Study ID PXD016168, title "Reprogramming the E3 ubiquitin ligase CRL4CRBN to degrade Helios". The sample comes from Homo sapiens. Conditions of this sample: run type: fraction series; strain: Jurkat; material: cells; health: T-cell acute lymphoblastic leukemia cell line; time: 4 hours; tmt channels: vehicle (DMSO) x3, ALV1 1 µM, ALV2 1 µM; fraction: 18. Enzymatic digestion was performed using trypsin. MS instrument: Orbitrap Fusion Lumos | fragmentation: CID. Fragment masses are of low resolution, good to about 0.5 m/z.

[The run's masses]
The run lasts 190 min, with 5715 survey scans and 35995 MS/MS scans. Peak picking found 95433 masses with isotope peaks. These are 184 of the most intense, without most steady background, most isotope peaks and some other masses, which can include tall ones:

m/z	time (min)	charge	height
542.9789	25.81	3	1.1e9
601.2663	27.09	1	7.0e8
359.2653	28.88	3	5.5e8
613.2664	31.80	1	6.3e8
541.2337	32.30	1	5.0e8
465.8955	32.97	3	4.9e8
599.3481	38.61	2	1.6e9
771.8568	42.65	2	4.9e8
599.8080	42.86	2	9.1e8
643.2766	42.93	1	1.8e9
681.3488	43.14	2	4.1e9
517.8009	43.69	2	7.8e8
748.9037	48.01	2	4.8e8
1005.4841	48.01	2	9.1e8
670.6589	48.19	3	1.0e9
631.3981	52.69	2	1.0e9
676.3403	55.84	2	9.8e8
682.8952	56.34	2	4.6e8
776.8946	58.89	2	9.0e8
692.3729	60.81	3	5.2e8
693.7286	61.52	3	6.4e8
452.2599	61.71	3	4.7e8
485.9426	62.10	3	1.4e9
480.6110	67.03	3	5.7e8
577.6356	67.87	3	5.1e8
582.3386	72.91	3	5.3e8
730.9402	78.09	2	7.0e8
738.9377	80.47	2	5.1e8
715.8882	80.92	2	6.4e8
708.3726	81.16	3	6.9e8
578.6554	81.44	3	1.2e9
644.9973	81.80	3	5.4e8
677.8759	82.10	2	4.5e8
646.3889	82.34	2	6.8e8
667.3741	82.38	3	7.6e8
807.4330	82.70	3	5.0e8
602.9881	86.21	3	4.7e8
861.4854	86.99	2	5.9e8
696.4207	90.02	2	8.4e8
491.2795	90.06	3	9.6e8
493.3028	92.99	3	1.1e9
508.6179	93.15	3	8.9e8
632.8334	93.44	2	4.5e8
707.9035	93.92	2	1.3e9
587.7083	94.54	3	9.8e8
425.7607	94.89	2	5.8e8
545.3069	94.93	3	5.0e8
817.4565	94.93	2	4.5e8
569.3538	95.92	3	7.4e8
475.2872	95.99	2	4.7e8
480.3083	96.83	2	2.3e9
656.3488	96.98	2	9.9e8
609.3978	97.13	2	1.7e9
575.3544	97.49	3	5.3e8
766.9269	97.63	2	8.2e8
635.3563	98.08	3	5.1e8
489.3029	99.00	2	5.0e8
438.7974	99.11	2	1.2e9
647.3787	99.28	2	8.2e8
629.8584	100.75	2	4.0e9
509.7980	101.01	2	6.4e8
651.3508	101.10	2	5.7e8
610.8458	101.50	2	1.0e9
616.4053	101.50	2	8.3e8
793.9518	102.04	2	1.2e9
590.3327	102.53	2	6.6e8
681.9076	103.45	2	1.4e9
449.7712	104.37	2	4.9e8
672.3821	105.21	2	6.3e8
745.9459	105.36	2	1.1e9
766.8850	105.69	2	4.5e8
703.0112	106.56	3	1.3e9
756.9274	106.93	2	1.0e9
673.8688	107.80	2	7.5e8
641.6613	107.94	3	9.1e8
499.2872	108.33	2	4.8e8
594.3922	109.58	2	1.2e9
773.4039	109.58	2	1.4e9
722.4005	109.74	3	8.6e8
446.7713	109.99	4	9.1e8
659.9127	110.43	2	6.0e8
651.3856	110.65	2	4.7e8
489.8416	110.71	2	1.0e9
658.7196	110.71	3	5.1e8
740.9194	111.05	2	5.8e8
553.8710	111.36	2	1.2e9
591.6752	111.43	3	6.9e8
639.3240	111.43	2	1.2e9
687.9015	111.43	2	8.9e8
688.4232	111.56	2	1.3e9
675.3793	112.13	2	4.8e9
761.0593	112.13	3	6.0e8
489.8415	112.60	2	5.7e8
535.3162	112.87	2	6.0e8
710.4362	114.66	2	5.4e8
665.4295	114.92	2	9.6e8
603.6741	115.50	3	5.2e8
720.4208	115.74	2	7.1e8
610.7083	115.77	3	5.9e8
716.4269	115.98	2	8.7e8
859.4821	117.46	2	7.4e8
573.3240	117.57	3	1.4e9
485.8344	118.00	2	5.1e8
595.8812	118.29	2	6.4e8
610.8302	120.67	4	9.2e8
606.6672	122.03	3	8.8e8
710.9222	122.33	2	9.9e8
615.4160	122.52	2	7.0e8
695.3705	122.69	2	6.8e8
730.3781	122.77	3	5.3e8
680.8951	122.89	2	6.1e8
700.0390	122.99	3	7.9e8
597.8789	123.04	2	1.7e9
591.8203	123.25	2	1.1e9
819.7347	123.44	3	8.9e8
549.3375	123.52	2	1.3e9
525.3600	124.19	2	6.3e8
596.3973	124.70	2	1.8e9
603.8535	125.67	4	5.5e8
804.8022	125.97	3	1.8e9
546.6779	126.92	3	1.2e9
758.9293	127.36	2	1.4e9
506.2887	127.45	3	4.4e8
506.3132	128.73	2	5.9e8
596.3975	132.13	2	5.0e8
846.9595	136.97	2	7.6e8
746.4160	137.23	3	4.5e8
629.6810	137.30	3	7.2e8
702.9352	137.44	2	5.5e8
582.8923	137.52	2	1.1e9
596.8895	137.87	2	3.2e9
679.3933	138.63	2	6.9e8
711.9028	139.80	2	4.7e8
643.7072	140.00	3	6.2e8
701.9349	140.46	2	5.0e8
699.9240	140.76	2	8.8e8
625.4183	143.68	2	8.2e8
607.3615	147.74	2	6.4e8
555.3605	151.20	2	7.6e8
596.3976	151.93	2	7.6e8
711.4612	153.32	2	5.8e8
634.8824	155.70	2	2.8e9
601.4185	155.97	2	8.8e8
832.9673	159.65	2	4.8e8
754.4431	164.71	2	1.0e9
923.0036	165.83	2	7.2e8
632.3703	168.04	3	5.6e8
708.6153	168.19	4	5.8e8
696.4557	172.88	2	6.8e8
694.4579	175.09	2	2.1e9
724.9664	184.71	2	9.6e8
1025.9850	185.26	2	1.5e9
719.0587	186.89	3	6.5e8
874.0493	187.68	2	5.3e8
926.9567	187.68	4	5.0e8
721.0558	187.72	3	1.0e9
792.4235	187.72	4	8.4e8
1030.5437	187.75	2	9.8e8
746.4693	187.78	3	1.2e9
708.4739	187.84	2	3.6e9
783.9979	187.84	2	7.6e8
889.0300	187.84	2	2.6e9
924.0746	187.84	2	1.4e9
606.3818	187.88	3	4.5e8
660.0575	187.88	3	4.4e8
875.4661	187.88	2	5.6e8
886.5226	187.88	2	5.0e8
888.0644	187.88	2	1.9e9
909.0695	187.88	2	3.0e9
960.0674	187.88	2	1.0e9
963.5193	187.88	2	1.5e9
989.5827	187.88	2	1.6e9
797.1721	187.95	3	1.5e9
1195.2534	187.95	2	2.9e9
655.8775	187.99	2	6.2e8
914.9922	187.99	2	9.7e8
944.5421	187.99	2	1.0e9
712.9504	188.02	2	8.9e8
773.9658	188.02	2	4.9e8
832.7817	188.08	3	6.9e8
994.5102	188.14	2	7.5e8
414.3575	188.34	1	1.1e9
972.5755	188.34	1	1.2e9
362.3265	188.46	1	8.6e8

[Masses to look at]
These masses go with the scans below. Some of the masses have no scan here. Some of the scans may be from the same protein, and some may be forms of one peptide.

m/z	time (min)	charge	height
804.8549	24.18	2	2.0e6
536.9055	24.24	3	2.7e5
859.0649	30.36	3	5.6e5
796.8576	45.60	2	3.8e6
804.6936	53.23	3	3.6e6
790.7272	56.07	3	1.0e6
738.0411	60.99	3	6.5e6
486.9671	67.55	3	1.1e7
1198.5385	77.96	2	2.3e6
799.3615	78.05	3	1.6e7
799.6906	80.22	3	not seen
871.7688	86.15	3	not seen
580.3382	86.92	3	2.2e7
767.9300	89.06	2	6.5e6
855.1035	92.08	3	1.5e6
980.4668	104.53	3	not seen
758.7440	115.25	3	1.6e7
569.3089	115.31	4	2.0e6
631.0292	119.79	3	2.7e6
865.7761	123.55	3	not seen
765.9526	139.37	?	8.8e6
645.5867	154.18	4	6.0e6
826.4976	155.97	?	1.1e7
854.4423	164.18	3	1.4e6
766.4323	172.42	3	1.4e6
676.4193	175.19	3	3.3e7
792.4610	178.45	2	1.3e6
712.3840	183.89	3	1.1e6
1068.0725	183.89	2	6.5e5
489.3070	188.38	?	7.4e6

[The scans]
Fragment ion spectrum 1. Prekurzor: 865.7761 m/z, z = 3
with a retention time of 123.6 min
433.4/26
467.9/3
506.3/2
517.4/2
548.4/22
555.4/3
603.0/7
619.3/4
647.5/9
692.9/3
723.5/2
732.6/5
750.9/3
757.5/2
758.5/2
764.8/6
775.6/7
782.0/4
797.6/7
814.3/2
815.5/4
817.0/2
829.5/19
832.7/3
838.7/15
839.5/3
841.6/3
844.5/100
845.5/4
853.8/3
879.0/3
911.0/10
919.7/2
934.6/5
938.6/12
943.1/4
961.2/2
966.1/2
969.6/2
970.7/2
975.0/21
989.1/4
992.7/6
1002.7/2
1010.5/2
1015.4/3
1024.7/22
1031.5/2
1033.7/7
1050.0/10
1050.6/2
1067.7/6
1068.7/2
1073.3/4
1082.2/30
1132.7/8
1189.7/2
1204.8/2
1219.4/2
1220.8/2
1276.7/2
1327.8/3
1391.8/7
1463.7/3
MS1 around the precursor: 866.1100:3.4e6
Candidate: (tmt)-EM(ox)IPFAVVGSDHEYQVN(deam)GK(tmt)
Probability: 0.99
Source protein: Septin-9 (SEPTIN9, Q9UHD8)
Labelled peaks:
y2	433.4
b2	506.3
y3	548.4
y8++	603.0
b3	619.3
y4	647.5
y11++	732.6
y5-NH3	758.5
y5	775.6
y12++	782.0
b13++	829.5
b14++	911.0
b6	934.6
y6	938.6
b15++	975.0
y16++	989.1
b16++	1024.7
b7	1033.7
y7	1067.7
y7 isotope	1068.7
b17++	1082.2
b8	1132.7
b9	1189.7
b10	1276.7
b11	1391.8
y11	1463.7

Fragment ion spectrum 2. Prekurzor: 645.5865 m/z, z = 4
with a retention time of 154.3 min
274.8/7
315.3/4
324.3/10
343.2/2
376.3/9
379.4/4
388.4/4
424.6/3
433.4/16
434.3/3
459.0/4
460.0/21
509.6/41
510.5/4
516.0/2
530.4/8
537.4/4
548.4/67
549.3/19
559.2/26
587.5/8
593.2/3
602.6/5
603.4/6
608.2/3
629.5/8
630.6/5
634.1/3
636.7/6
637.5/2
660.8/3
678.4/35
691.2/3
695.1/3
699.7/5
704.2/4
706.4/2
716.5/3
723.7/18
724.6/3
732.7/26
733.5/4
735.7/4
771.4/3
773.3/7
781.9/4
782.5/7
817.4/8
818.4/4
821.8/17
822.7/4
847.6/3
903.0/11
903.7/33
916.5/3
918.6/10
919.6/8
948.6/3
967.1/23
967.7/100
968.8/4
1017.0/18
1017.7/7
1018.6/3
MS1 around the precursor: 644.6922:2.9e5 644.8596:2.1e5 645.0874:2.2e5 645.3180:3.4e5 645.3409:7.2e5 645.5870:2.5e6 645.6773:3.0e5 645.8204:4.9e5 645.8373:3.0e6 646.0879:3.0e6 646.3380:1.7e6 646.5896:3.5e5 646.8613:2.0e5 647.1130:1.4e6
Compared with scan 1, the neutral mass is about 15.99 Da lighter. Shared peaks include scan 1's y2, y3, y11++ and y12++. Moved by the same mass, divided by the ion's charge: that scan's b3 to 603.4, b6 to 918.6, b7 to 1017.7, b13++ to 821.8, b14++ to 903.0.
Candidate: (tmt)-EMIPFAVVGSDHEYQVN(deam)GK(tmt)
Probability: 0.98
Source protein: Septin-9 (SEPTIN9, Q9UHD8)
Labelled peaks:
y4++	324.3
y1	376.3
y2	433.4
y2 isotope	434.3
b6++	460.0
b7++	509.6
y3-H2O	530.4
y3	548.4
y3 isotope	549.3
b8++	559.2
b3	603.4
y4-H2O	629.5
y11++	732.7
y12++	781.9
b13++	821.8
b5	847.6
b14++	903.0
b6	918.6
b15++	967.1
b16++	1017.0
b7	1017.7
b7 isotope	1018.6

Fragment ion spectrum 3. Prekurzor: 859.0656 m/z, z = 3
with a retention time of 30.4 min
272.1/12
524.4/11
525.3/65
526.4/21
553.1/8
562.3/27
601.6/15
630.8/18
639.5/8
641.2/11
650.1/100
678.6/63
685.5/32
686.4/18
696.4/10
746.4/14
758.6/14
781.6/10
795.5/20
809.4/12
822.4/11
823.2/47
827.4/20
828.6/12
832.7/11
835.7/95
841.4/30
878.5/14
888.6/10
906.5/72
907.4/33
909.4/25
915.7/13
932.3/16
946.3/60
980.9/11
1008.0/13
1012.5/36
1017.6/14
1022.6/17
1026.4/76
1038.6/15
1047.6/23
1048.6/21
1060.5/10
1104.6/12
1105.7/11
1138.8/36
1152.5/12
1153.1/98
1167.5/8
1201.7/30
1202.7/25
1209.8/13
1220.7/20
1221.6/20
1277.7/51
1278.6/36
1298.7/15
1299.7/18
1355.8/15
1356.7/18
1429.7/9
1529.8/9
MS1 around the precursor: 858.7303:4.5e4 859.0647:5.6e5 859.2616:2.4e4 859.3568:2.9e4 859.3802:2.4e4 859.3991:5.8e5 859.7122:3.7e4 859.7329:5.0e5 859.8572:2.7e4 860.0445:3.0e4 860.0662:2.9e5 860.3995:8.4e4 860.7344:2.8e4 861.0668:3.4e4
Candidate: (tmt)-ASSSPSC(cam)PGC(cam)GPPGPGAHC(cam)PGVPR
Probability: 0.99
Source protein: Isoform 2 of 5'-nucleotidase domain-containing protein 2 (NT5DC2, Q9H857-2)
Labelled peaks:
y2	272.1
y10++	524.4
y5	525.3
y5 isotope	526.4
y11++	553.1
b4	562.3
y12++	601.6
y13++	650.1
y14++	678.6
y6	685.5
y6 isotope	686.4
b6	746.4
y15++	758.6
y7	822.4
y17++	835.7
a7	878.5
b7	906.5
b7 isotope	907.4
y18++	915.7
b18++	946.3
b19++	1026.4
y10	1047.6
b9	1060.5
y11	1104.6
y11 isotope	1105.7
b22++	1152.5
y12	1201.7
y12 isotope	1202.7
b10	1220.7
b11	1277.7
b11 isotope	1278.6
y13	1298.7
y14	1355.8

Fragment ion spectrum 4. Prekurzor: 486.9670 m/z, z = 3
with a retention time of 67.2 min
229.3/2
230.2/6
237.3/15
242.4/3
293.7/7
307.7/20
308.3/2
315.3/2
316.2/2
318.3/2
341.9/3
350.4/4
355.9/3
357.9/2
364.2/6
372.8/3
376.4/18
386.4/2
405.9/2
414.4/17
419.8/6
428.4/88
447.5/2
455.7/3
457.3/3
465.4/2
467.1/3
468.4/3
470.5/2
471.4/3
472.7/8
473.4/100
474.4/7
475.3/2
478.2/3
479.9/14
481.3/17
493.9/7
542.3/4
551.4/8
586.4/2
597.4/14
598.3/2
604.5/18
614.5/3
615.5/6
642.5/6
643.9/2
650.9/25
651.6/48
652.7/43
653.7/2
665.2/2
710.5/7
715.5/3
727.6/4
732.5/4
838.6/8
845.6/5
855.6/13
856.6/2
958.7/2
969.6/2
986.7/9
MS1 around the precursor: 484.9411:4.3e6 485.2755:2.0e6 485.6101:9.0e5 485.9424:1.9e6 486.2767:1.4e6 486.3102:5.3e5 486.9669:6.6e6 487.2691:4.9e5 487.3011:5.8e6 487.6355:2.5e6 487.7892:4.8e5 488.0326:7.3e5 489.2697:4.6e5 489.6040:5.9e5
Candidate: (tmt)-RVEIQMPK(tmt)
Probability: 0.99
Source protein: Septin-9 (SEPTIN9, Q9UHD8)
Labelled peaks:
y2++	237.3
b3++	307.7
y1	376.4
b1	386.4
b5++	428.4
b2-NH3	468.4
y2	473.4
y2 isotope	474.4
parent-H2O+++	481.3
b6++	493.9
b7++	542.3
b3-NH3	597.4
b3-NH3 isotope	598.3
y3	604.5
b3	614.5
b4-NH3	710.5
y4-NH3	715.5
b4	727.6
y4	732.5
y5	845.6
b5	855.6
b5 isotope	856.6
b6	986.7

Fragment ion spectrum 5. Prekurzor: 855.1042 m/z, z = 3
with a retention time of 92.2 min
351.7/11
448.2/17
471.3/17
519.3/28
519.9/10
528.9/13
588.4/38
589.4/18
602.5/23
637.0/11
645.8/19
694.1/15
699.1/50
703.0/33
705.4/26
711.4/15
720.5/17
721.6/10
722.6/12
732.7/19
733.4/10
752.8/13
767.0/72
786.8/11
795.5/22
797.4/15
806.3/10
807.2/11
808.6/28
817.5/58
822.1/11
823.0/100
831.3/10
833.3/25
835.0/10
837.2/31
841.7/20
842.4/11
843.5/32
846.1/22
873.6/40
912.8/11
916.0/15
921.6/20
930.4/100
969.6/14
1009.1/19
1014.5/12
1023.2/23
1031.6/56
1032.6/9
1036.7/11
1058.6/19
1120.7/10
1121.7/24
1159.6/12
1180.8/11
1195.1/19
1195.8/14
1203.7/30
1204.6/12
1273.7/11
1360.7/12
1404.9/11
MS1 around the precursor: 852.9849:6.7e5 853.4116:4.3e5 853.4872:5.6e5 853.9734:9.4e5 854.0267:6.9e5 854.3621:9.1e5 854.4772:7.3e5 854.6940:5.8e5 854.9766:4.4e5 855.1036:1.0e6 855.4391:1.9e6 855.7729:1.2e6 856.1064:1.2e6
Candidate: (tmt)-K(tmt)DD(-h2o)GISFSNQTGPAWAGSER
Probability: 0.70
Alternative assignments: (tmt)-K(tmt)D(-h2o)DGISFSNQTGPAWAGSER, probability 0.15; anything else, probability 0.15
Source protein: Eukaryotic translation initiation factor 2 subunit 2 (EIF2S2, P20042)
Labelled peaks under the best match:
b2++	351.7
y4	448.2
y5	519.3
b6++	528.9
b7++	602.5
b8++	645.8
b9++	703.0
y6	705.4
b10++	767.0
b11-H2O++	808.6
b11++	817.5
b12-H2O++	837.2
b12++	846.1
y8	873.6
y9	930.4
b5	969.6
b15++	1023.2
y10	1031.6
y10 isotope	1032.6
b16++	1058.6
b18-H2O++	1121.7
y11	1159.6
b19++	1195.1
b7	1203.7
b7 isotope	1204.6
y12 or b8-NH3	1273.7
y13	1360.7

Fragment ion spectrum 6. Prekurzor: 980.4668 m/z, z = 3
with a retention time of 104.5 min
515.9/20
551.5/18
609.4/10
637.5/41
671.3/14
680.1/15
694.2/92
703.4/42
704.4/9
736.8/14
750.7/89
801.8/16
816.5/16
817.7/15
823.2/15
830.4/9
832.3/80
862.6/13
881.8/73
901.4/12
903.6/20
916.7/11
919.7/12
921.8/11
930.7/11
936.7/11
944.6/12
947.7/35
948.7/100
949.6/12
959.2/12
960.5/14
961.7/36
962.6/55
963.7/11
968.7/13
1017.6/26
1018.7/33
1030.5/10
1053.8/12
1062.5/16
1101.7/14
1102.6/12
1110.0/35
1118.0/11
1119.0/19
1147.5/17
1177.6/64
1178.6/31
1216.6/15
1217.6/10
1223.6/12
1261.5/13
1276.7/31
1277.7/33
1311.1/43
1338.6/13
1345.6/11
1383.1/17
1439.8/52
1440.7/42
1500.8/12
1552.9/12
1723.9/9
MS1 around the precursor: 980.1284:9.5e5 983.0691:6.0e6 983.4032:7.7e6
Candidate: (tmt)-C(cam)SHGMVEAN(deam)GLIYVC(cam)GGSLGNNVSGR as its M+1 isotope
Probability: 0.90
Source protein: Kelch-like protein 7 (KLHL7, Q8IXQ5)
Labelled peaks:
b7++	515.9
b8++	551.5
b10++	637.5
b4	671.3
b11++	694.2
y7	703.4
y7 isotope	704.4
b12++	750.7
y8	816.5
b13-H2O++	823.2
b13++	832.3
b14++	881.8
b6	901.4
y9	903.6
y18++	919.7
y10	960.5
b15++	961.7
y11	1017.6
b17++	1018.7
b7	1030.5
b18++	1062.5
b8	1101.7
b8 isotope	1102.6
b19++	1119.0
b20++	1147.5
y12	1177.6
y12 isotope	1178.6
b9	1216.6
b9 isotope	1217.6
b22++	1261.5
y13	1276.7
b25++	1383.1
y14	1439.8
y14 isotope	1440.7
y15	1552.9

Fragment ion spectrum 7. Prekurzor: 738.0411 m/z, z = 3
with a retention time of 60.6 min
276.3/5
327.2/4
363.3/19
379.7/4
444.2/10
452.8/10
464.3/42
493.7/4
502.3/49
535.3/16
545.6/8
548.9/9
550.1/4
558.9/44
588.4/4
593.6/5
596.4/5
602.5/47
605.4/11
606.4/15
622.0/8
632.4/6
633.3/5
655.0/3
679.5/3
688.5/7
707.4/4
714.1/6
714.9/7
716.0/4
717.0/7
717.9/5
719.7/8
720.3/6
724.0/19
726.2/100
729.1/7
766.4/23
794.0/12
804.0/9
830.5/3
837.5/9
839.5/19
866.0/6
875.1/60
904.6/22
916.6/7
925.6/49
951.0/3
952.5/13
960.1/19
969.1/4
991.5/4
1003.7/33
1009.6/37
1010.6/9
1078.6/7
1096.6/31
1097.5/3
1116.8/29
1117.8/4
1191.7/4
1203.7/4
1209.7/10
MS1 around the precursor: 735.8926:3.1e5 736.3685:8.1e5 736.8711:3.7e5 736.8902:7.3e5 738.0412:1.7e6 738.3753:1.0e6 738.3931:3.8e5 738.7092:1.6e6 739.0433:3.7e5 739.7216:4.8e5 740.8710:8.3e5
Candidate: (tmt)-TLTSSGQVISGDAC(cam)AATSTR
Probability: 0.99
Source protein: Kinesin-like protein KIF21B (KIF21B, O75037)
Labelled peaks:
y2	276.3
y3	363.3
b2	444.2
b7++	452.8
y4	464.3
b8++	502.3
y5	535.3
b3	545.6
y11++	548.9
b9++	558.9
y6-H2O	588.4
y12-H2O++	596.4
b10++	602.5
y12++	605.4
y6	606.4
b11-H2O++	622.0
b4	632.4
y13++	655.0
b12-H2O++	679.5
b12++	688.5
b13++	724.0
y7	766.4
b14++	804.0
b15-H2O++	830.5
y8	837.5
b15++	839.5
b16-H2O++	866.0
b16++	875.1
b7	904.6
b17-H2O++	916.6
b17++	925.6
y9	952.5
b18-H2O++	960.1
b18++	969.1
y10-H2O	991.5
b8	1003.7
y10	1009.6
y10 isotope	1010.6
y11-H2O	1078.6
y11	1096.6
y11 isotope	1097.5
b9	1116.8
b9 isotope	1117.8
y12-H2O	1191.7
b10	1203.7
y12	1209.7

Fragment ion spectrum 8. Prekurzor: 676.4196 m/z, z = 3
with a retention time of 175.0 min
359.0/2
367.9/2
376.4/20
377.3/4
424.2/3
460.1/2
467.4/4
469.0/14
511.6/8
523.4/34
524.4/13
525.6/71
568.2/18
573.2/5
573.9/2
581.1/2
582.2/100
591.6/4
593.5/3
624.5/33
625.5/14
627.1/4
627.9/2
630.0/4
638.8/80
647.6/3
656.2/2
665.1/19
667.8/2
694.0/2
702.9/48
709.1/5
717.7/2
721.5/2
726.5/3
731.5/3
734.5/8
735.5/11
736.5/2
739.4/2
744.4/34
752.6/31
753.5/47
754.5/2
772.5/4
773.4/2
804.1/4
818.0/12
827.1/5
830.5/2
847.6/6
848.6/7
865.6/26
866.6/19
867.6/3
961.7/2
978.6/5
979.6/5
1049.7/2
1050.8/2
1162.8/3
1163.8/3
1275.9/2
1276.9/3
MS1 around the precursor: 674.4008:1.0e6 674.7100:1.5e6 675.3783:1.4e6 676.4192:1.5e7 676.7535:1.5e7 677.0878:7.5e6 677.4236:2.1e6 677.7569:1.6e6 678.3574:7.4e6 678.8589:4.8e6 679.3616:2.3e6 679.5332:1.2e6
Candidate: (tmt)-LIHQTNLILQTFK(tmt)
Probability: 0.99
Source protein: Programmed cell death protein 10 (PDCD10, Q9BUL8)
Labelled peaks:
y1	376.4
y1 isotope	377.3
b6++	469.0
y2	523.4
y2 isotope	524.4
b7++	525.6
b8++	582.2
b3	593.5
y3	624.5
y3 isotope	625.5
b9++	638.8
y10-H2O++	709.1
b4	721.5
y4-H2O	734.5
y4-NH3	735.5
y4-NH3 isotope	736.5
y4	752.6
y5-H2O	847.6
y5-NH3	848.6
y5	865.6
y6-NH3	961.7
y6	978.6
b7	1049.7
b8	1162.8
b9	1275.9

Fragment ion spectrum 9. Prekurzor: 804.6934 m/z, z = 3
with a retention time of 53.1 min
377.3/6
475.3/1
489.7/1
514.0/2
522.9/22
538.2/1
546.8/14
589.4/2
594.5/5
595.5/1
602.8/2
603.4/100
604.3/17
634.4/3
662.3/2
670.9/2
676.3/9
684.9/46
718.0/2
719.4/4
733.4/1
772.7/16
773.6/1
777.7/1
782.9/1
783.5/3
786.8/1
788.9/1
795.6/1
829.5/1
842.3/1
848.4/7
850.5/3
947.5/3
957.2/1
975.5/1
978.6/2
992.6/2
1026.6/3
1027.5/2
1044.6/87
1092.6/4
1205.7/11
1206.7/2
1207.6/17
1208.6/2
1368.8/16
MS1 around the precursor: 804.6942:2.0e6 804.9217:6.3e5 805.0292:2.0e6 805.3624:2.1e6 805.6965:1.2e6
Candidate: (tmt)-M(ox)PC(cam)SEQNLYPVEDENGER
Probability: 0.99
Source protein: Poly(ADP-ribose) glycohydrolase (PARG, Q86W56)
Labelled peaks:
b1	377.3
y9-H2O++	514.0
y9++	522.9
b7++	546.8
b8++	603.4
b3	634.4
b9-H2O++ or b9-NH3++	676.3
b9++	684.9
y6	719.4
y7	848.4
b5	850.5
y8	947.5
b6	978.6
y9	1044.6
b7	1092.6
b8	1205.7
b8 isotope	1206.7
y10	1207.6
y10 isotope	1208.6
b9	1368.8

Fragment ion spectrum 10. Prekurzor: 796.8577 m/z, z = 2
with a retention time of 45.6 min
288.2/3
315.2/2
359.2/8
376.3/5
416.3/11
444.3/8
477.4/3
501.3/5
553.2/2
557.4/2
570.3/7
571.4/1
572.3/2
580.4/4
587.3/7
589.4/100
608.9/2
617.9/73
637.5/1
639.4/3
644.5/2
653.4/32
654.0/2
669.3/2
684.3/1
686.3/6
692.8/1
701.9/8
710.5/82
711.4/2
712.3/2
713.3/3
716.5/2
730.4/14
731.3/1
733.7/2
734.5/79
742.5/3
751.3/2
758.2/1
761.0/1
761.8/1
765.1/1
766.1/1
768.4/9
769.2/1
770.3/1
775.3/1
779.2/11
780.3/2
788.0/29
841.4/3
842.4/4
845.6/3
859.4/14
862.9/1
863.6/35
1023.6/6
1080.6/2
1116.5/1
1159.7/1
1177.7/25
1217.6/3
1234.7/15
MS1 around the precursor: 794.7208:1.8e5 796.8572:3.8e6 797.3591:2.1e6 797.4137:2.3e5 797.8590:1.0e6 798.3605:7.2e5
Candidate: (ac)-MNAGPGC(cam)EPC(cam)TK(tmt)
Probability: 0.99
Source protein: Poly(ADP-ribose) glycohydrolase (PARG, Q86W56)
Labelled peaks:
b2	288.2
b3	359.2
y1	376.3
b4	416.3
y2	477.4
b6	570.3
b6 isotope	571.4
y8-H2O++	580.4
y8++	589.4
y9-H2O++	608.9
y9++	617.9
y3	637.5
y10-H2O++	644.5
y10++	653.4
y11++	710.5
b7-NH3	713.3
b7	730.4
b7 isotope	731.3
y4	734.5
parent-H2O++	788.0
b8-H2O	841.4
b8-NH3	842.4
y5-H2O	845.6
b8	859.4
y5	863.6
y6	1023.6
b10	1116.5
y8	1177.7
b11	1217.6
y9	1234.7

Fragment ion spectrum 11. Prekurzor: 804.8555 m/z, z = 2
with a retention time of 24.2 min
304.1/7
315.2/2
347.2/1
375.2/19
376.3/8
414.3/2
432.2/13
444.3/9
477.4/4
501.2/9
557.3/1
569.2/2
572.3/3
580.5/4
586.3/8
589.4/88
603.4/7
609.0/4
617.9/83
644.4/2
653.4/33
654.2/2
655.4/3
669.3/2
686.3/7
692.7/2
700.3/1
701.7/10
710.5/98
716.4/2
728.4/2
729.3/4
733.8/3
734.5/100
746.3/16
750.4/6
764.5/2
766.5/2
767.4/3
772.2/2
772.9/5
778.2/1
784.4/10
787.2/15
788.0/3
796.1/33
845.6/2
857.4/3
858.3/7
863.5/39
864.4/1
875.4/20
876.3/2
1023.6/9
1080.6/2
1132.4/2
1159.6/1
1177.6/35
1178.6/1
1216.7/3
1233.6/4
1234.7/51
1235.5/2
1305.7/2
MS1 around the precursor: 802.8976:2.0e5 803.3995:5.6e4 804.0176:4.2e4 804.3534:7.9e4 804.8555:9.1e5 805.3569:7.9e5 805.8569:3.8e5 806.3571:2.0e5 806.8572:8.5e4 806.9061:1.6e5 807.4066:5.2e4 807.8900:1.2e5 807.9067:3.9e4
Compared with scan 10, the neutral mass is about 16.00 Da heavier. Recurring here: that scan's y5, y6, y8, y8++, y9, y9++, y10++ and y11++. Shifted by that mass: that scan's b2 to 304.1, b3 to 375.2, b4 to 432.2, b6 to 586.3, b7 to 746.3.
Candidate: (ac)-M(ox)NAGPGC(cam)EPC(cam)TK(tmt)
Probability: 0.99
Source protein: Poly(ADP-ribose) glycohydrolase (PARG, Q86W56)
Labelled peaks:
b2	304.1
a3	347.2
b3	375.2
y1	376.3
b4-H2O	414.3
b4	432.2
y2	477.4
a5	501.2
y8-H2O++	580.5
b6	586.3
y8++	589.4
y9-H2O++	609.0
y9++	617.9
y10-H2O++	644.4
y10++	653.4
y11++	710.5
b7-H2O	728.4
b7-NH3	729.3
y4	734.5
b7	746.3
parent-H2O++	796.1
y5-H2O	845.6
b8-H2O	857.4
b8-NH3	858.3
y5	863.5
y5 isotope	864.4
b8	875.4
b8 isotope	876.3
y6	1023.6
y7	1080.6
b10	1132.4
y8-H2O	1159.6
y8	1177.6
y8 isotope	1178.6
y9-H2O	1216.7
b11	1233.6
y9	1234.7
y9 isotope	1235.5
y10	1305.7

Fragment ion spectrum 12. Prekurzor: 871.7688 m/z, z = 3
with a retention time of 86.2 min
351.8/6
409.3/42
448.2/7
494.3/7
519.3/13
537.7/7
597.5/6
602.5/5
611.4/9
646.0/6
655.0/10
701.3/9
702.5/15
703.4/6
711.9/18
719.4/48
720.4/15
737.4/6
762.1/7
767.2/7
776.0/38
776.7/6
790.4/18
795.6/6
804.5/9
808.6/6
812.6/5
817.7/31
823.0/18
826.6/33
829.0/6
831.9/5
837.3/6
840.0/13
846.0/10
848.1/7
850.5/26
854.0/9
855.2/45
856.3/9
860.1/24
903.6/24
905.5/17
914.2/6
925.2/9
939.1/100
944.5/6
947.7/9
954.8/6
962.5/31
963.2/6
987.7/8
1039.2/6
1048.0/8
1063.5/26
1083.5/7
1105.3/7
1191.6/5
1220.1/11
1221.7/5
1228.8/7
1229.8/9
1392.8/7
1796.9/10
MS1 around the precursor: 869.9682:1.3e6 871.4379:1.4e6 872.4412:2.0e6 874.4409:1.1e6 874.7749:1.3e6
Candidate: (tmt)-K(tmt)DDGISFSNQTGPAW(diox)AGSER
Probability: 0.90
Source protein: Eukaryotic translation initiation factor 2 subunit 2 (EIF2S2, P20042)
Labelled peaks:
b2++	351.8
b3++	409.3
y4	448.2
b5++	494.3
y5	519.3
b7++	611.4
b8++	655.0
b2	702.5
b2 isotope	703.4
b9++	711.9
y6-H2O	719.4
y6	737.4
b10-H2O++	767.2
b10++	776.0
y7-H2O	790.4
b11-H2O++ or b3	817.7
b11++	826.6
b12-H2O++	846.0
b12++	855.2
b13++	903.6
y8	905.5
b14++	939.1
y9-H2O	944.5
y18-H2O++	947.7
y9	962.5
b5	987.7
b15-H2O++	1039.2
b15++	1048.0
y10	1063.5
b16++	1083.5
y11	1191.6
b19++	1220.1
b7	1221.7
y13	1392.8
y17	1796.9

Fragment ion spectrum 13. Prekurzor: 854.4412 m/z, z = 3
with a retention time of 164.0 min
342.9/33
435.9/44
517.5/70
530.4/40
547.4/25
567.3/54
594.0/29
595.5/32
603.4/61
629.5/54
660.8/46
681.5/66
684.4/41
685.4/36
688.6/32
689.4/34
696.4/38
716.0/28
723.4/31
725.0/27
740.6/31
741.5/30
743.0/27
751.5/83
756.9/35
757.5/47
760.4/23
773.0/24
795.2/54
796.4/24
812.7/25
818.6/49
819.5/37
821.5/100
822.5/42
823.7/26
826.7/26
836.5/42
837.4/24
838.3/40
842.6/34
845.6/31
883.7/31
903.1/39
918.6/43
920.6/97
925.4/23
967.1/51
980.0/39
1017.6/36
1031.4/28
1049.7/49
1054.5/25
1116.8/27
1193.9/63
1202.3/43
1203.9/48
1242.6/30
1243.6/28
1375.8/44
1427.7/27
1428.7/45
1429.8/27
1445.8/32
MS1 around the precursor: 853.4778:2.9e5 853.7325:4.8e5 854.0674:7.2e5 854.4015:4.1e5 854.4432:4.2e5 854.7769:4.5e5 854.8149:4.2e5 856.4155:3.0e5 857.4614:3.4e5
Relative to scan 2, the neutral mass is about 18.02 Da lighter. Recurring here: scan 2's b3, b6, b7, b13++, b14++ and b15++. Shifted by that mass, divided by the ion's charge: that scan's y3 to 530.4, y11++ to 723.4, y12++ to 773.0.
Candidate: (tmt)-EMIPFAVVGSDHEYQVN(-nh3)GK(tmt)
Probability: 0.70
Alternative assignments: anything else, probability 0.30
Source protein: Septin-9 (SEPTIN9, Q9UHD8), if the peptide is right
Labelled peaks:
y3	530.4
y8++	594.0
b3	603.4
y4	629.5
b11++	688.6
y11++	723.4
b12++	756.9
y5	757.5
y12++	773.0
b13-H2O++	812.7
b13++	821.5
b14++	903.1
b6	918.6
y6	920.6
b15++	967.1
y16++	980.0
b7	1017.6
y7	1049.7
b8	1116.8
b11	1375.8
y11	1445.8

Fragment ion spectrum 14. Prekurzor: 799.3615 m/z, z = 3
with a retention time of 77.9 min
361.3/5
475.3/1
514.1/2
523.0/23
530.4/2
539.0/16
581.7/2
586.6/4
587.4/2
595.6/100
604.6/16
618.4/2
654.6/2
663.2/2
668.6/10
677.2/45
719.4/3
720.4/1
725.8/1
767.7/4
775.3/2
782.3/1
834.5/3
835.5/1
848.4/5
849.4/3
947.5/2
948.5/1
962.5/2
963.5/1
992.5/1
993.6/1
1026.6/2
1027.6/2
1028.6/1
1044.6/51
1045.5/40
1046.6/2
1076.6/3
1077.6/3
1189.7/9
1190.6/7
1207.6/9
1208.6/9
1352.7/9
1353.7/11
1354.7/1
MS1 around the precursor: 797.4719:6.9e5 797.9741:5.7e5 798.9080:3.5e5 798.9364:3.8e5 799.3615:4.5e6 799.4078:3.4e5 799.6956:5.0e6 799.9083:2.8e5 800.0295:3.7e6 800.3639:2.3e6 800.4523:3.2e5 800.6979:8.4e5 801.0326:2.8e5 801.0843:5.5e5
Compared with scan 9, this peptide measures about 16.00 Da lighter. Shared peaks include that scan's y6, y7, y8, y9, y9++ and y10. Shifted by that mass, divided by the ion's charge: scan 9's b3 to 618.4, b5 to 834.5, b7 to 1076.6, b7++ to 539.0, b8 to 1189.7.
Candidate: (tmt)-MPC(cam)SEQNLYPVEDENGER
Probability: 0.99
Source protein: Poly(ADP-ribose) glycohydrolase (PARG, Q86W56)
Labelled peaks:
y4	475.3
y9++	523.0
b7++	539.0
y5-NH3	587.4
b8++ or y10-H2O++	595.6
y10++	604.6
b3	618.4
b9++	677.2
y6	719.4
y6 isotope	720.4
b5	834.5
b5 isotope	835.5
y7	848.4
y7 isotope	849.4
y8	947.5
y8 isotope	948.5
y9	1044.6
y9 isotope	1045.5
b7	1076.6
b8	1189.7
y10	1207.6
b9	1352.7

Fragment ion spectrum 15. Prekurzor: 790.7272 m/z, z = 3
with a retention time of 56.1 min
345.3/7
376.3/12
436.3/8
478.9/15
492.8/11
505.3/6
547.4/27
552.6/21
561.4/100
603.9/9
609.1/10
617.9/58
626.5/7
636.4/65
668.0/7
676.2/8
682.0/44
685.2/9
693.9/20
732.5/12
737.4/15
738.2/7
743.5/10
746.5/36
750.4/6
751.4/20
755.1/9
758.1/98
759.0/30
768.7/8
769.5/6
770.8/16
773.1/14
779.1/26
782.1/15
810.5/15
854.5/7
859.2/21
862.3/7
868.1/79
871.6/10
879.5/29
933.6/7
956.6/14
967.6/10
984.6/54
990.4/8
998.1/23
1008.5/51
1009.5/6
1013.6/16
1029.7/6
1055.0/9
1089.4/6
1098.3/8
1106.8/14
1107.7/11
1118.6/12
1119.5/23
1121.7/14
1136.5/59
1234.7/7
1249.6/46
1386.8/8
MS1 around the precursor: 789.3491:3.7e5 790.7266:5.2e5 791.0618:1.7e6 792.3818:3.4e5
Candidate: (tmt)-DRLEGAIHLQEQDMENSR
Probability: 0.99
Source protein: HAUS augmin-like complex subunit 4 (HAUS4, Q9H6D7)
Labelled peaks:
b1	345.3
y3	376.3
b6++	436.3
b7++	492.8
y4	505.3
b8++	561.4
b9-H2O++	609.1
b9++	617.9
y5	636.4
y17+++	676.2
b10++	682.0
y11++	693.9
b4	743.5
b11++	746.5
y12++	750.4
y6	751.4
b12++	810.5
b6-NH3	854.5
b13-H2O++	859.2
y7-NH3	862.3
b13++	868.1
b6	871.6
b14++	933.6
a7	956.6
b7-NH3	967.6
b7	984.6
y8-H2O	990.4
b15++	998.1
y8	1008.5
y8 isotope	1009.5
y17++	1013.6
b16++	1055.0
y9-NH3	1119.5
b8	1121.7
y9	1136.5
b9	1234.7
y10	1249.6
y11	1386.8

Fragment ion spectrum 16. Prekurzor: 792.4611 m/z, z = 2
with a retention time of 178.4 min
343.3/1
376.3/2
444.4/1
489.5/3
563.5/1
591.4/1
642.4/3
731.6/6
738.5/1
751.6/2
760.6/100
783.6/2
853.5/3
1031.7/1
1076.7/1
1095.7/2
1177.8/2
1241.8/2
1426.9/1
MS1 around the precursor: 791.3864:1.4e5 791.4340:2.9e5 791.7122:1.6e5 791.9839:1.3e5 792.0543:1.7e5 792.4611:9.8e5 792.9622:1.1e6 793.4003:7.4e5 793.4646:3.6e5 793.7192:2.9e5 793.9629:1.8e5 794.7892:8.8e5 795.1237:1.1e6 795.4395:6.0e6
Candidate: (tmt)-LTFM(ox)DLELK(tmt)
Probability: 0.90
Source protein: Structural maintenance of chromosomes flexible hinge domain-containing protein 1 (SMCHD1, A6NHR9)
Labelled peaks:
b1	343.3
y1	376.3
b2	444.4
y2	489.5
a3	563.5
b3	591.4
y4	731.6
b4	738.5
parent-H2O++	783.6
b5	853.5
b7	1095.7
y8	1241.8

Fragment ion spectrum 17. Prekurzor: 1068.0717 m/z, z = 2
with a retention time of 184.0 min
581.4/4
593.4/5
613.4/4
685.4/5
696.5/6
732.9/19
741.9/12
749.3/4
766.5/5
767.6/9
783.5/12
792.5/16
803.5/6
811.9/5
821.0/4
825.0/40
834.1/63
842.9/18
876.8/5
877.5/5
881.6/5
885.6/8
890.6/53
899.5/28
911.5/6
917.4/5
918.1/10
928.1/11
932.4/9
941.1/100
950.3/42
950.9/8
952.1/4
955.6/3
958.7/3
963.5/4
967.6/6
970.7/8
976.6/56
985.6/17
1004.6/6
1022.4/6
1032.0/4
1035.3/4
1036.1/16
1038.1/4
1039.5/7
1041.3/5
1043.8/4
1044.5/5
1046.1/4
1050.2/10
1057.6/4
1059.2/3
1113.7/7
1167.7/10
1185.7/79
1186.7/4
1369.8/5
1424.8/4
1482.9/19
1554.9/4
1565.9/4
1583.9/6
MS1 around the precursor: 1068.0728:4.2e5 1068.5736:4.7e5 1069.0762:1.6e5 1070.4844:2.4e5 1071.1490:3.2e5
Candidate: (tmt)-TLHGQGFSQPSLTTLTAF
Probability: 0.99
Source protein: Prolyl endopeptidase-like (PREPL, Q4J6C6)
Labelled peaks:
b3	581.4
b12++	741.9
b13++	792.5
b15++	899.5
b16++ or y9	950.3
b7	970.7
b17++	985.6
b8-H2O	1039.5
b8	1057.6
parent-H2O++	1059.2
b9-H2O	1167.7
b9	1185.7
b9 isotope	1186.7
b12	1482.9
y15	1554.9
b13-H2O	1565.9
b13	1583.9

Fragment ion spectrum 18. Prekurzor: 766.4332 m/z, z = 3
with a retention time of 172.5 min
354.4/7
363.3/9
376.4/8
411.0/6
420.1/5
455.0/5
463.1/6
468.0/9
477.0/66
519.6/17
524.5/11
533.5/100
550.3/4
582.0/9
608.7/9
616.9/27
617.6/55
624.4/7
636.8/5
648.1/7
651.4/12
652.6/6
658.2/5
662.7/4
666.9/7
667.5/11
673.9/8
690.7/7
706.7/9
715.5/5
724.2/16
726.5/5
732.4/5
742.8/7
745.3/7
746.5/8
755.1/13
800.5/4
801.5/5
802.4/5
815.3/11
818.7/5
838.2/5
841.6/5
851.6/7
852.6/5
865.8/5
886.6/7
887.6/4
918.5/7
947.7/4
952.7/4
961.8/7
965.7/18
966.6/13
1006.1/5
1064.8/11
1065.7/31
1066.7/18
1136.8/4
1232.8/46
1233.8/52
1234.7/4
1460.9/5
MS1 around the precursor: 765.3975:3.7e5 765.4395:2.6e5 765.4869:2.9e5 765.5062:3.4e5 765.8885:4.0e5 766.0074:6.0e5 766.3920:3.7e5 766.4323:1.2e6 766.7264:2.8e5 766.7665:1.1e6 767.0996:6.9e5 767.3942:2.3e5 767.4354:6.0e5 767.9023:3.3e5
Candidate: (tmt)-EQHTLNLPAVNSITYVLR
Probability: 0.99
Source protein: Polycomb protein SCMH1 (SCMH1, Q96GD3)
Labelled peaks:
b4++	363.3
b6-H2O++	468.0
b6++	477.0
y4	550.3
b8++	582.0
b9-H2O++ or y11-NH3++	608.7
y11++	616.9
b9++	617.6
b3	624.4
y5	651.4
b10++	666.9
b11++	724.2
y6-H2O	746.5
b13-H2O++	815.3
y7	851.6
b6	952.7
y8	965.7
y8 isotope	966.6
y9	1064.8
b7	1065.7
b7 isotope	1066.7
y11	1232.8
b9	1233.8
b9 isotope	1234.7

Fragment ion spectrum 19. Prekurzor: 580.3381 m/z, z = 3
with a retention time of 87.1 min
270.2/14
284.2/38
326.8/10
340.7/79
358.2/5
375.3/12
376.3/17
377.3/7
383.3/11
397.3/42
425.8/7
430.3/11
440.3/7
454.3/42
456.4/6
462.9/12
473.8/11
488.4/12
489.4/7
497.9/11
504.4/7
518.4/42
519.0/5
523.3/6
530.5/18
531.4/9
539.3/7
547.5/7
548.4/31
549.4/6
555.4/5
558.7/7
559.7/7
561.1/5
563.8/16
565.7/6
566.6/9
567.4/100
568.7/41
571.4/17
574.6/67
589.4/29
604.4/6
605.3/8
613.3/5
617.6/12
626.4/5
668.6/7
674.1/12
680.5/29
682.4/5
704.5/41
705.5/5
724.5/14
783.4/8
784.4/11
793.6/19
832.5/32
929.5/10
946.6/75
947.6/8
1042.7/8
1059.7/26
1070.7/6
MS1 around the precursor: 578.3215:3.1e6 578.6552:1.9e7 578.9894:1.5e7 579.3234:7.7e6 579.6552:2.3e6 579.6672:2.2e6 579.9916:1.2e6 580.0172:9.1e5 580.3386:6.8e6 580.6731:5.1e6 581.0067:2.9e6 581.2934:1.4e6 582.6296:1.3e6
Candidate: (tmt)-VTHLLNQDTLTVR
Probability: 0.99
Source protein: Kelch-like protein 7 (KLHL7, Q8IXQ5)
Labelled peaks:
b3++	284.2
b4++	340.7
y3-NH3	358.2
y3	375.3
b5++	397.3
b2	430.3
b6++	454.3
y8++	473.8
y4	488.4
b7++	518.4
y9++	530.5
b3	567.4
y5-H2O	571.4
parent-H2O+++	574.6
y5	589.4
b9-H2O++	617.6
b9++	626.4
b10-H2O++	674.1
b4	680.5
y6	704.5
y6 isotope	705.5
b11-H2O++	724.5
b12++	783.4
b5	793.6
y7	832.5
y8-NH3	929.5
y8	946.6
y8 isotope	947.6
y9	1059.7

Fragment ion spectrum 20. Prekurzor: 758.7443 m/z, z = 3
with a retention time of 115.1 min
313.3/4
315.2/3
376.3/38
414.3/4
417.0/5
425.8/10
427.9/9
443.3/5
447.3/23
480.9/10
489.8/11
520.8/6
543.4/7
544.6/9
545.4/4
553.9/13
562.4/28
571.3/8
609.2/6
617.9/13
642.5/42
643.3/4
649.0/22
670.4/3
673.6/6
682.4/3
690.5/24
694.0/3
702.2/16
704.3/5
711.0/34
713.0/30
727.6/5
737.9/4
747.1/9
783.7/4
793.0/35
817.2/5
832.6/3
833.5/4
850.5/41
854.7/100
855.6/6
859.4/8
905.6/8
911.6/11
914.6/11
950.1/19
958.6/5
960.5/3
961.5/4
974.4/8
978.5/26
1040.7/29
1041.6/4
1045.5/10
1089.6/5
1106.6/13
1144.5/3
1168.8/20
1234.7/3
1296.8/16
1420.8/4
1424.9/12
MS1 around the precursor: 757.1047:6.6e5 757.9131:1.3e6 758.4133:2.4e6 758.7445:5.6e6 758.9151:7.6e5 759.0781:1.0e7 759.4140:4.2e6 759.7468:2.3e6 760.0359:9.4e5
Candidate: (tmt)-LAEVLVGEQQQC(cam)QDAK(tmt)
Probability: 0.99
Source protein: HAUS augmin-like complex subunit 4 (HAUS4, Q9H6D7)
Labelled peaks:
a1	315.2
y1	376.3
b2	414.3
y5++	425.8
b6++	427.9
y2	447.3
y6++	489.8
b8++	520.8
b3	543.4
y7++	553.9
y3	562.4
y8++	617.9
b4	642.5
b4 isotope	643.3
b10++	649.0
y9++	682.4
y4	690.5
y10++	711.0
b11++	713.0
a5	727.6
b12++	793.0
y12++	817.2
y5-H2O	832.6
y5-NH3	833.5
y5	850.5
b6	854.7
b6 isotope	855.6
b14-H2O++	905.6
b7	911.6
b14++	914.6
b15++	950.1
y6-H2O	960.5
y6-NH3	961.5
y6	978.5
b8	1040.7
b8 isotope	1041.6
y7-NH3	1089.6
y7	1106.6
b9	1168.8
y8	1234.7
b10	1296.8
y10	1420.8
b11	1424.9

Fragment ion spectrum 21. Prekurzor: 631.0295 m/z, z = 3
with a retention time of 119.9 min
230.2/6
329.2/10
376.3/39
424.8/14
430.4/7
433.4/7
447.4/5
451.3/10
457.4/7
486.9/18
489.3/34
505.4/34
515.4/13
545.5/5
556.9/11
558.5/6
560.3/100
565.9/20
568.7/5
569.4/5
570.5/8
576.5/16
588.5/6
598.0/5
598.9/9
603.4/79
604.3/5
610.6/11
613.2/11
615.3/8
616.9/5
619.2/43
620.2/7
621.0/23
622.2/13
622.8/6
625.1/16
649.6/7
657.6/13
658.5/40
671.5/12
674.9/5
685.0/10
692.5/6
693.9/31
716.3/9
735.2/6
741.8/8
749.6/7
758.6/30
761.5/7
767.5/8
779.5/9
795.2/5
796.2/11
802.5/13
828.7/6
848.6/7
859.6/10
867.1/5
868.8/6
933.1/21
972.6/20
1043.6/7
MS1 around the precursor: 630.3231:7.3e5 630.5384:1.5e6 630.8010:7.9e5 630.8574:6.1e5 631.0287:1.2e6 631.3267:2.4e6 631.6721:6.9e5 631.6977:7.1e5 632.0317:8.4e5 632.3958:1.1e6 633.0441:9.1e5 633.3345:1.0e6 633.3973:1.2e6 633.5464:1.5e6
Candidate: (tmt)-NTLIMGLGTQGAEK(tmt)
Probability: 0.99
Source protein: E3 ubiquitin-protein ligase MIB1 (MIB1, Q86YT6)
Labelled peaks:
y1	376.3
y7-H2O++	451.3
b7++	486.9
y2	505.4
b8++	515.4
y9++	545.5
b9-H2O++	556.9
b9++	565.9
y3	576.5
b10-H2O++	621.0
parent-H2O+++	625.1
b11-H2O++	649.6
b11++	658.5
b4	671.5
b12-H2O++	685.0
b12++	693.9
b13-H2O++	749.6
b13++	758.6
y5	761.5
b5	802.5
b6	859.6
b7	972.6

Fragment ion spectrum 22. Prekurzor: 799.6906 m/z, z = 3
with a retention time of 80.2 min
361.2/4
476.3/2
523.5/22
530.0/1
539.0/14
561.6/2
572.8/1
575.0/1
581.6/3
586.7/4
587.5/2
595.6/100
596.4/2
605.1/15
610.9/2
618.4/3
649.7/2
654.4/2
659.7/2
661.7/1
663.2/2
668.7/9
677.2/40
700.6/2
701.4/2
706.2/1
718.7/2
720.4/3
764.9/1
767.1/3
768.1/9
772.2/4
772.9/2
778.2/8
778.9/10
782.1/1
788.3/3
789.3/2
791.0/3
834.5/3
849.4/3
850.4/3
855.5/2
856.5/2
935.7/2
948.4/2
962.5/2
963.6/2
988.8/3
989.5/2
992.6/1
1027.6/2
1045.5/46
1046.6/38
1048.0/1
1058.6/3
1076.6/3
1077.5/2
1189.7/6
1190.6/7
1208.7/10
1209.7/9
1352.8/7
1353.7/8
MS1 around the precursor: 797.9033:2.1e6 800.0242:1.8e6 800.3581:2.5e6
Against scan 14, this peptide measures about 0.99 Da heavier. The peaks in common include that scan's b3, b5, b7, b7++, b8, b9, b9++ and y9++.
Candidate: (tmt)-MPC(cam)SEQNLYPVEDEN(deam)GER
Probability: 0.90
Source protein: Poly(ADP-ribose) glycohydrolase (PARG, Q86W56)
Labelled peaks:
y9++	523.5
b7++	539.0
b8++	595.6
y10++ or y5	605.1
b3	618.4
b9++	677.2
y6	720.4
b5	834.5
y7	849.4
b6	962.5
y9	1045.5
y9 isotope	1046.6
b7-H2O	1058.6
b7	1076.6
b7 isotope	1077.5
b8	1189.7
y10-H2O	1190.6
y10	1208.7
y10 isotope	1209.7
b9	1352.8

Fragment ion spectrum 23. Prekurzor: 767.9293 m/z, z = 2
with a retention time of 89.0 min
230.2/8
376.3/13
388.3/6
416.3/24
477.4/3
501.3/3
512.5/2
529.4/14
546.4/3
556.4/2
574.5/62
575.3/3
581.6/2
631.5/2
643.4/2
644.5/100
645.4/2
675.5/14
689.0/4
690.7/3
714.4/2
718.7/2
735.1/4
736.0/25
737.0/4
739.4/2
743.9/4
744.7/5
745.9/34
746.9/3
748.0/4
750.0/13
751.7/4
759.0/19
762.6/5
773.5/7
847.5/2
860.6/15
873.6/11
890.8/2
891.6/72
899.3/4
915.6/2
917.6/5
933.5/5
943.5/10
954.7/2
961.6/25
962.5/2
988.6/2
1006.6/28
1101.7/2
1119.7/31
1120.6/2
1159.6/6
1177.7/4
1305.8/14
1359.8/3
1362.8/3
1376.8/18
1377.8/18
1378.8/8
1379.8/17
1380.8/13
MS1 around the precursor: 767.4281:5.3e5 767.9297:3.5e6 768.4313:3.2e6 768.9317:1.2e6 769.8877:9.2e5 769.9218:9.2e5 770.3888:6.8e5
Candidate: (tmt)-WLDESTPTK(tmt)
Probability: 0.99
Source protein: Ubiquitin carboxyl-terminal hydrolase 48 (USP48, Q86UV5)
Labelled peaks:
y1	376.3
a1	388.3
b1	416.3
y2	477.4
a2	501.3
b2	529.4
y3-H2O	556.4
y3	574.5
y3 isotope	575.3
b3	644.5
b3 isotope	645.4
y4	675.5
y5-H2O	744.7
parent-H2O++	759.0
y5	762.6
b4	773.5
b5	860.6
y6-H2O	873.6
y6	891.6
a6	933.5
b6-H2O	943.5
b6	961.6
b6 isotope	962.5
y7-H2O	988.6
y7	1006.6
y8-H2O	1101.7
y8	1119.7
y8 isotope	1120.6
b8	1159.6

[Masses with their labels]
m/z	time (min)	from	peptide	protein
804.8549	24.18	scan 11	(ac)-M(ox)NAGPGC(cam)EPC(cam)TK(tmt)	PARG
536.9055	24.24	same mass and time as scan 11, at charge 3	(ac)-M(ox)NAGPGC(cam)EPC(cam)TK(tmt)	PARG
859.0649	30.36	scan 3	(tmt)-ASSSPSC(cam)PGC(cam)GPPGPGAHC(cam)PGVPR	NT5DC2
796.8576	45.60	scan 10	(ac)-MNAGPGC(cam)EPC(cam)TK(tmt)	PARG
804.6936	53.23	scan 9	(tmt)-M(ox)PC(cam)SEQNLYPVEDENGER	PARG
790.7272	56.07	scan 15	(tmt)-DRLEGAIHLQEQDMENSR	HAUS4
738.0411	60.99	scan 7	(tmt)-TLTSSGQVISGDAC(cam)AATSTR	KIF21B
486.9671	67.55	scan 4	(tmt)-RVEIQMPK(tmt)	SEPTIN9
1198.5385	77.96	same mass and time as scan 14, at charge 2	(tmt)-MPC(cam)SEQNLYPVEDENGER	PARG
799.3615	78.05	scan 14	(tmt)-MPC(cam)SEQNLYPVEDENGER	PARG
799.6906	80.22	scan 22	(tmt)-MPC(cam)SEQNLYPVEDEN(deam)GER	PARG
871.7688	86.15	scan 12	(tmt)-K(tmt)DDGISFSNQTGPAW(diox)AGSER	EIF2S2
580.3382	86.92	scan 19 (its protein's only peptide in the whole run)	(tmt)-VTHLLNQDTLTVR	KLHL7 (rests on one peptide)
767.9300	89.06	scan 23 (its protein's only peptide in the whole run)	(tmt)-WLDESTPTK(tmt)	USP48 (rests on one peptide)
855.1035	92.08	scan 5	(tmt)-K(tmt)DD(-h2o)GISFSNQTGPAWAGSER (site uncertain)	EIF2S2
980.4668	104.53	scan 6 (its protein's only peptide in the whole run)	(tmt)-C(cam)SHGMVEAN(deam)GLIYVC(cam)GGSLGNNVSGR as its M+1 isotope	KLHL7 (rests on one peptide)
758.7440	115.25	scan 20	(tmt)-LAEVLVGEQQQC(cam)QDAK(tmt)	HAUS4
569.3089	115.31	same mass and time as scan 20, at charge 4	(tmt)-LAEVLVGEQQQC(cam)QDAK(tmt)	HAUS4
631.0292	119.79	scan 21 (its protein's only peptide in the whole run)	(tmt)-NTLIMGLGTQGAEK(tmt)	MIB1 (rests on one peptide)
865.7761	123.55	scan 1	(tmt)-EM(ox)IPFAVVGSDHEYQVN(deam)GK(tmt)	SEPTIN9
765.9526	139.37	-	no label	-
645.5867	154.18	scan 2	(tmt)-EMIPFAVVGSDHEYQVN(deam)GK(tmt)	SEPTIN9
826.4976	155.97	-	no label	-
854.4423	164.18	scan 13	(tmt)-EMIPFAVVGSDHEYQVN(-nh3)GK(tmt) (uncertain)	SEPTIN9, if the peptide is right
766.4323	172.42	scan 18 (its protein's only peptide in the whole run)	(tmt)-EQHTLNLPAVNSITYVLR	SCMH1 (rests on one peptide)
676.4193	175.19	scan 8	(tmt)-LIHQTNLILQTFK(tmt)	PDCD10
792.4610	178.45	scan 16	(tmt)-LTFM(ox)DLELK(tmt)	SMCHD1
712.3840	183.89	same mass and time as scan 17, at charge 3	(tmt)-TLHGQGFSQPSLTTLTAF	PREPL
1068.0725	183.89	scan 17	(tmt)-TLHGQGFSQPSLTTLTAF	PREPL
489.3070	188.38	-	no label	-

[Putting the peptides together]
- Scans 1, 2 and 4: 2 peptides of Septin-9 (SEPTIN9, Q9UHD8). These scans cover residues 187-194 and 493-511 of its 586 residues. Scan 13 may belong here too.
- Scans 6 and 19: 2 peptides of Kelch-like protein 7 (KLHL7, Q8IXQ5). These scans cover residues 190-202 and 421-446 of its 586 residues.
- Scans 9, 10, 11, 14 and 22: 2 peptides of Poly(ADP-ribose) glycohydrolase (PARG, Q86W56). These scans cover residues 1-12 and 513-530 of its 976 residues.
- Scans 15 and 20: 2 peptides of HAUS augmin-like complex subunit 4 (HAUS4, Q9H6D7). These scans cover residues 202-217 and 304-321 of its 363 residues.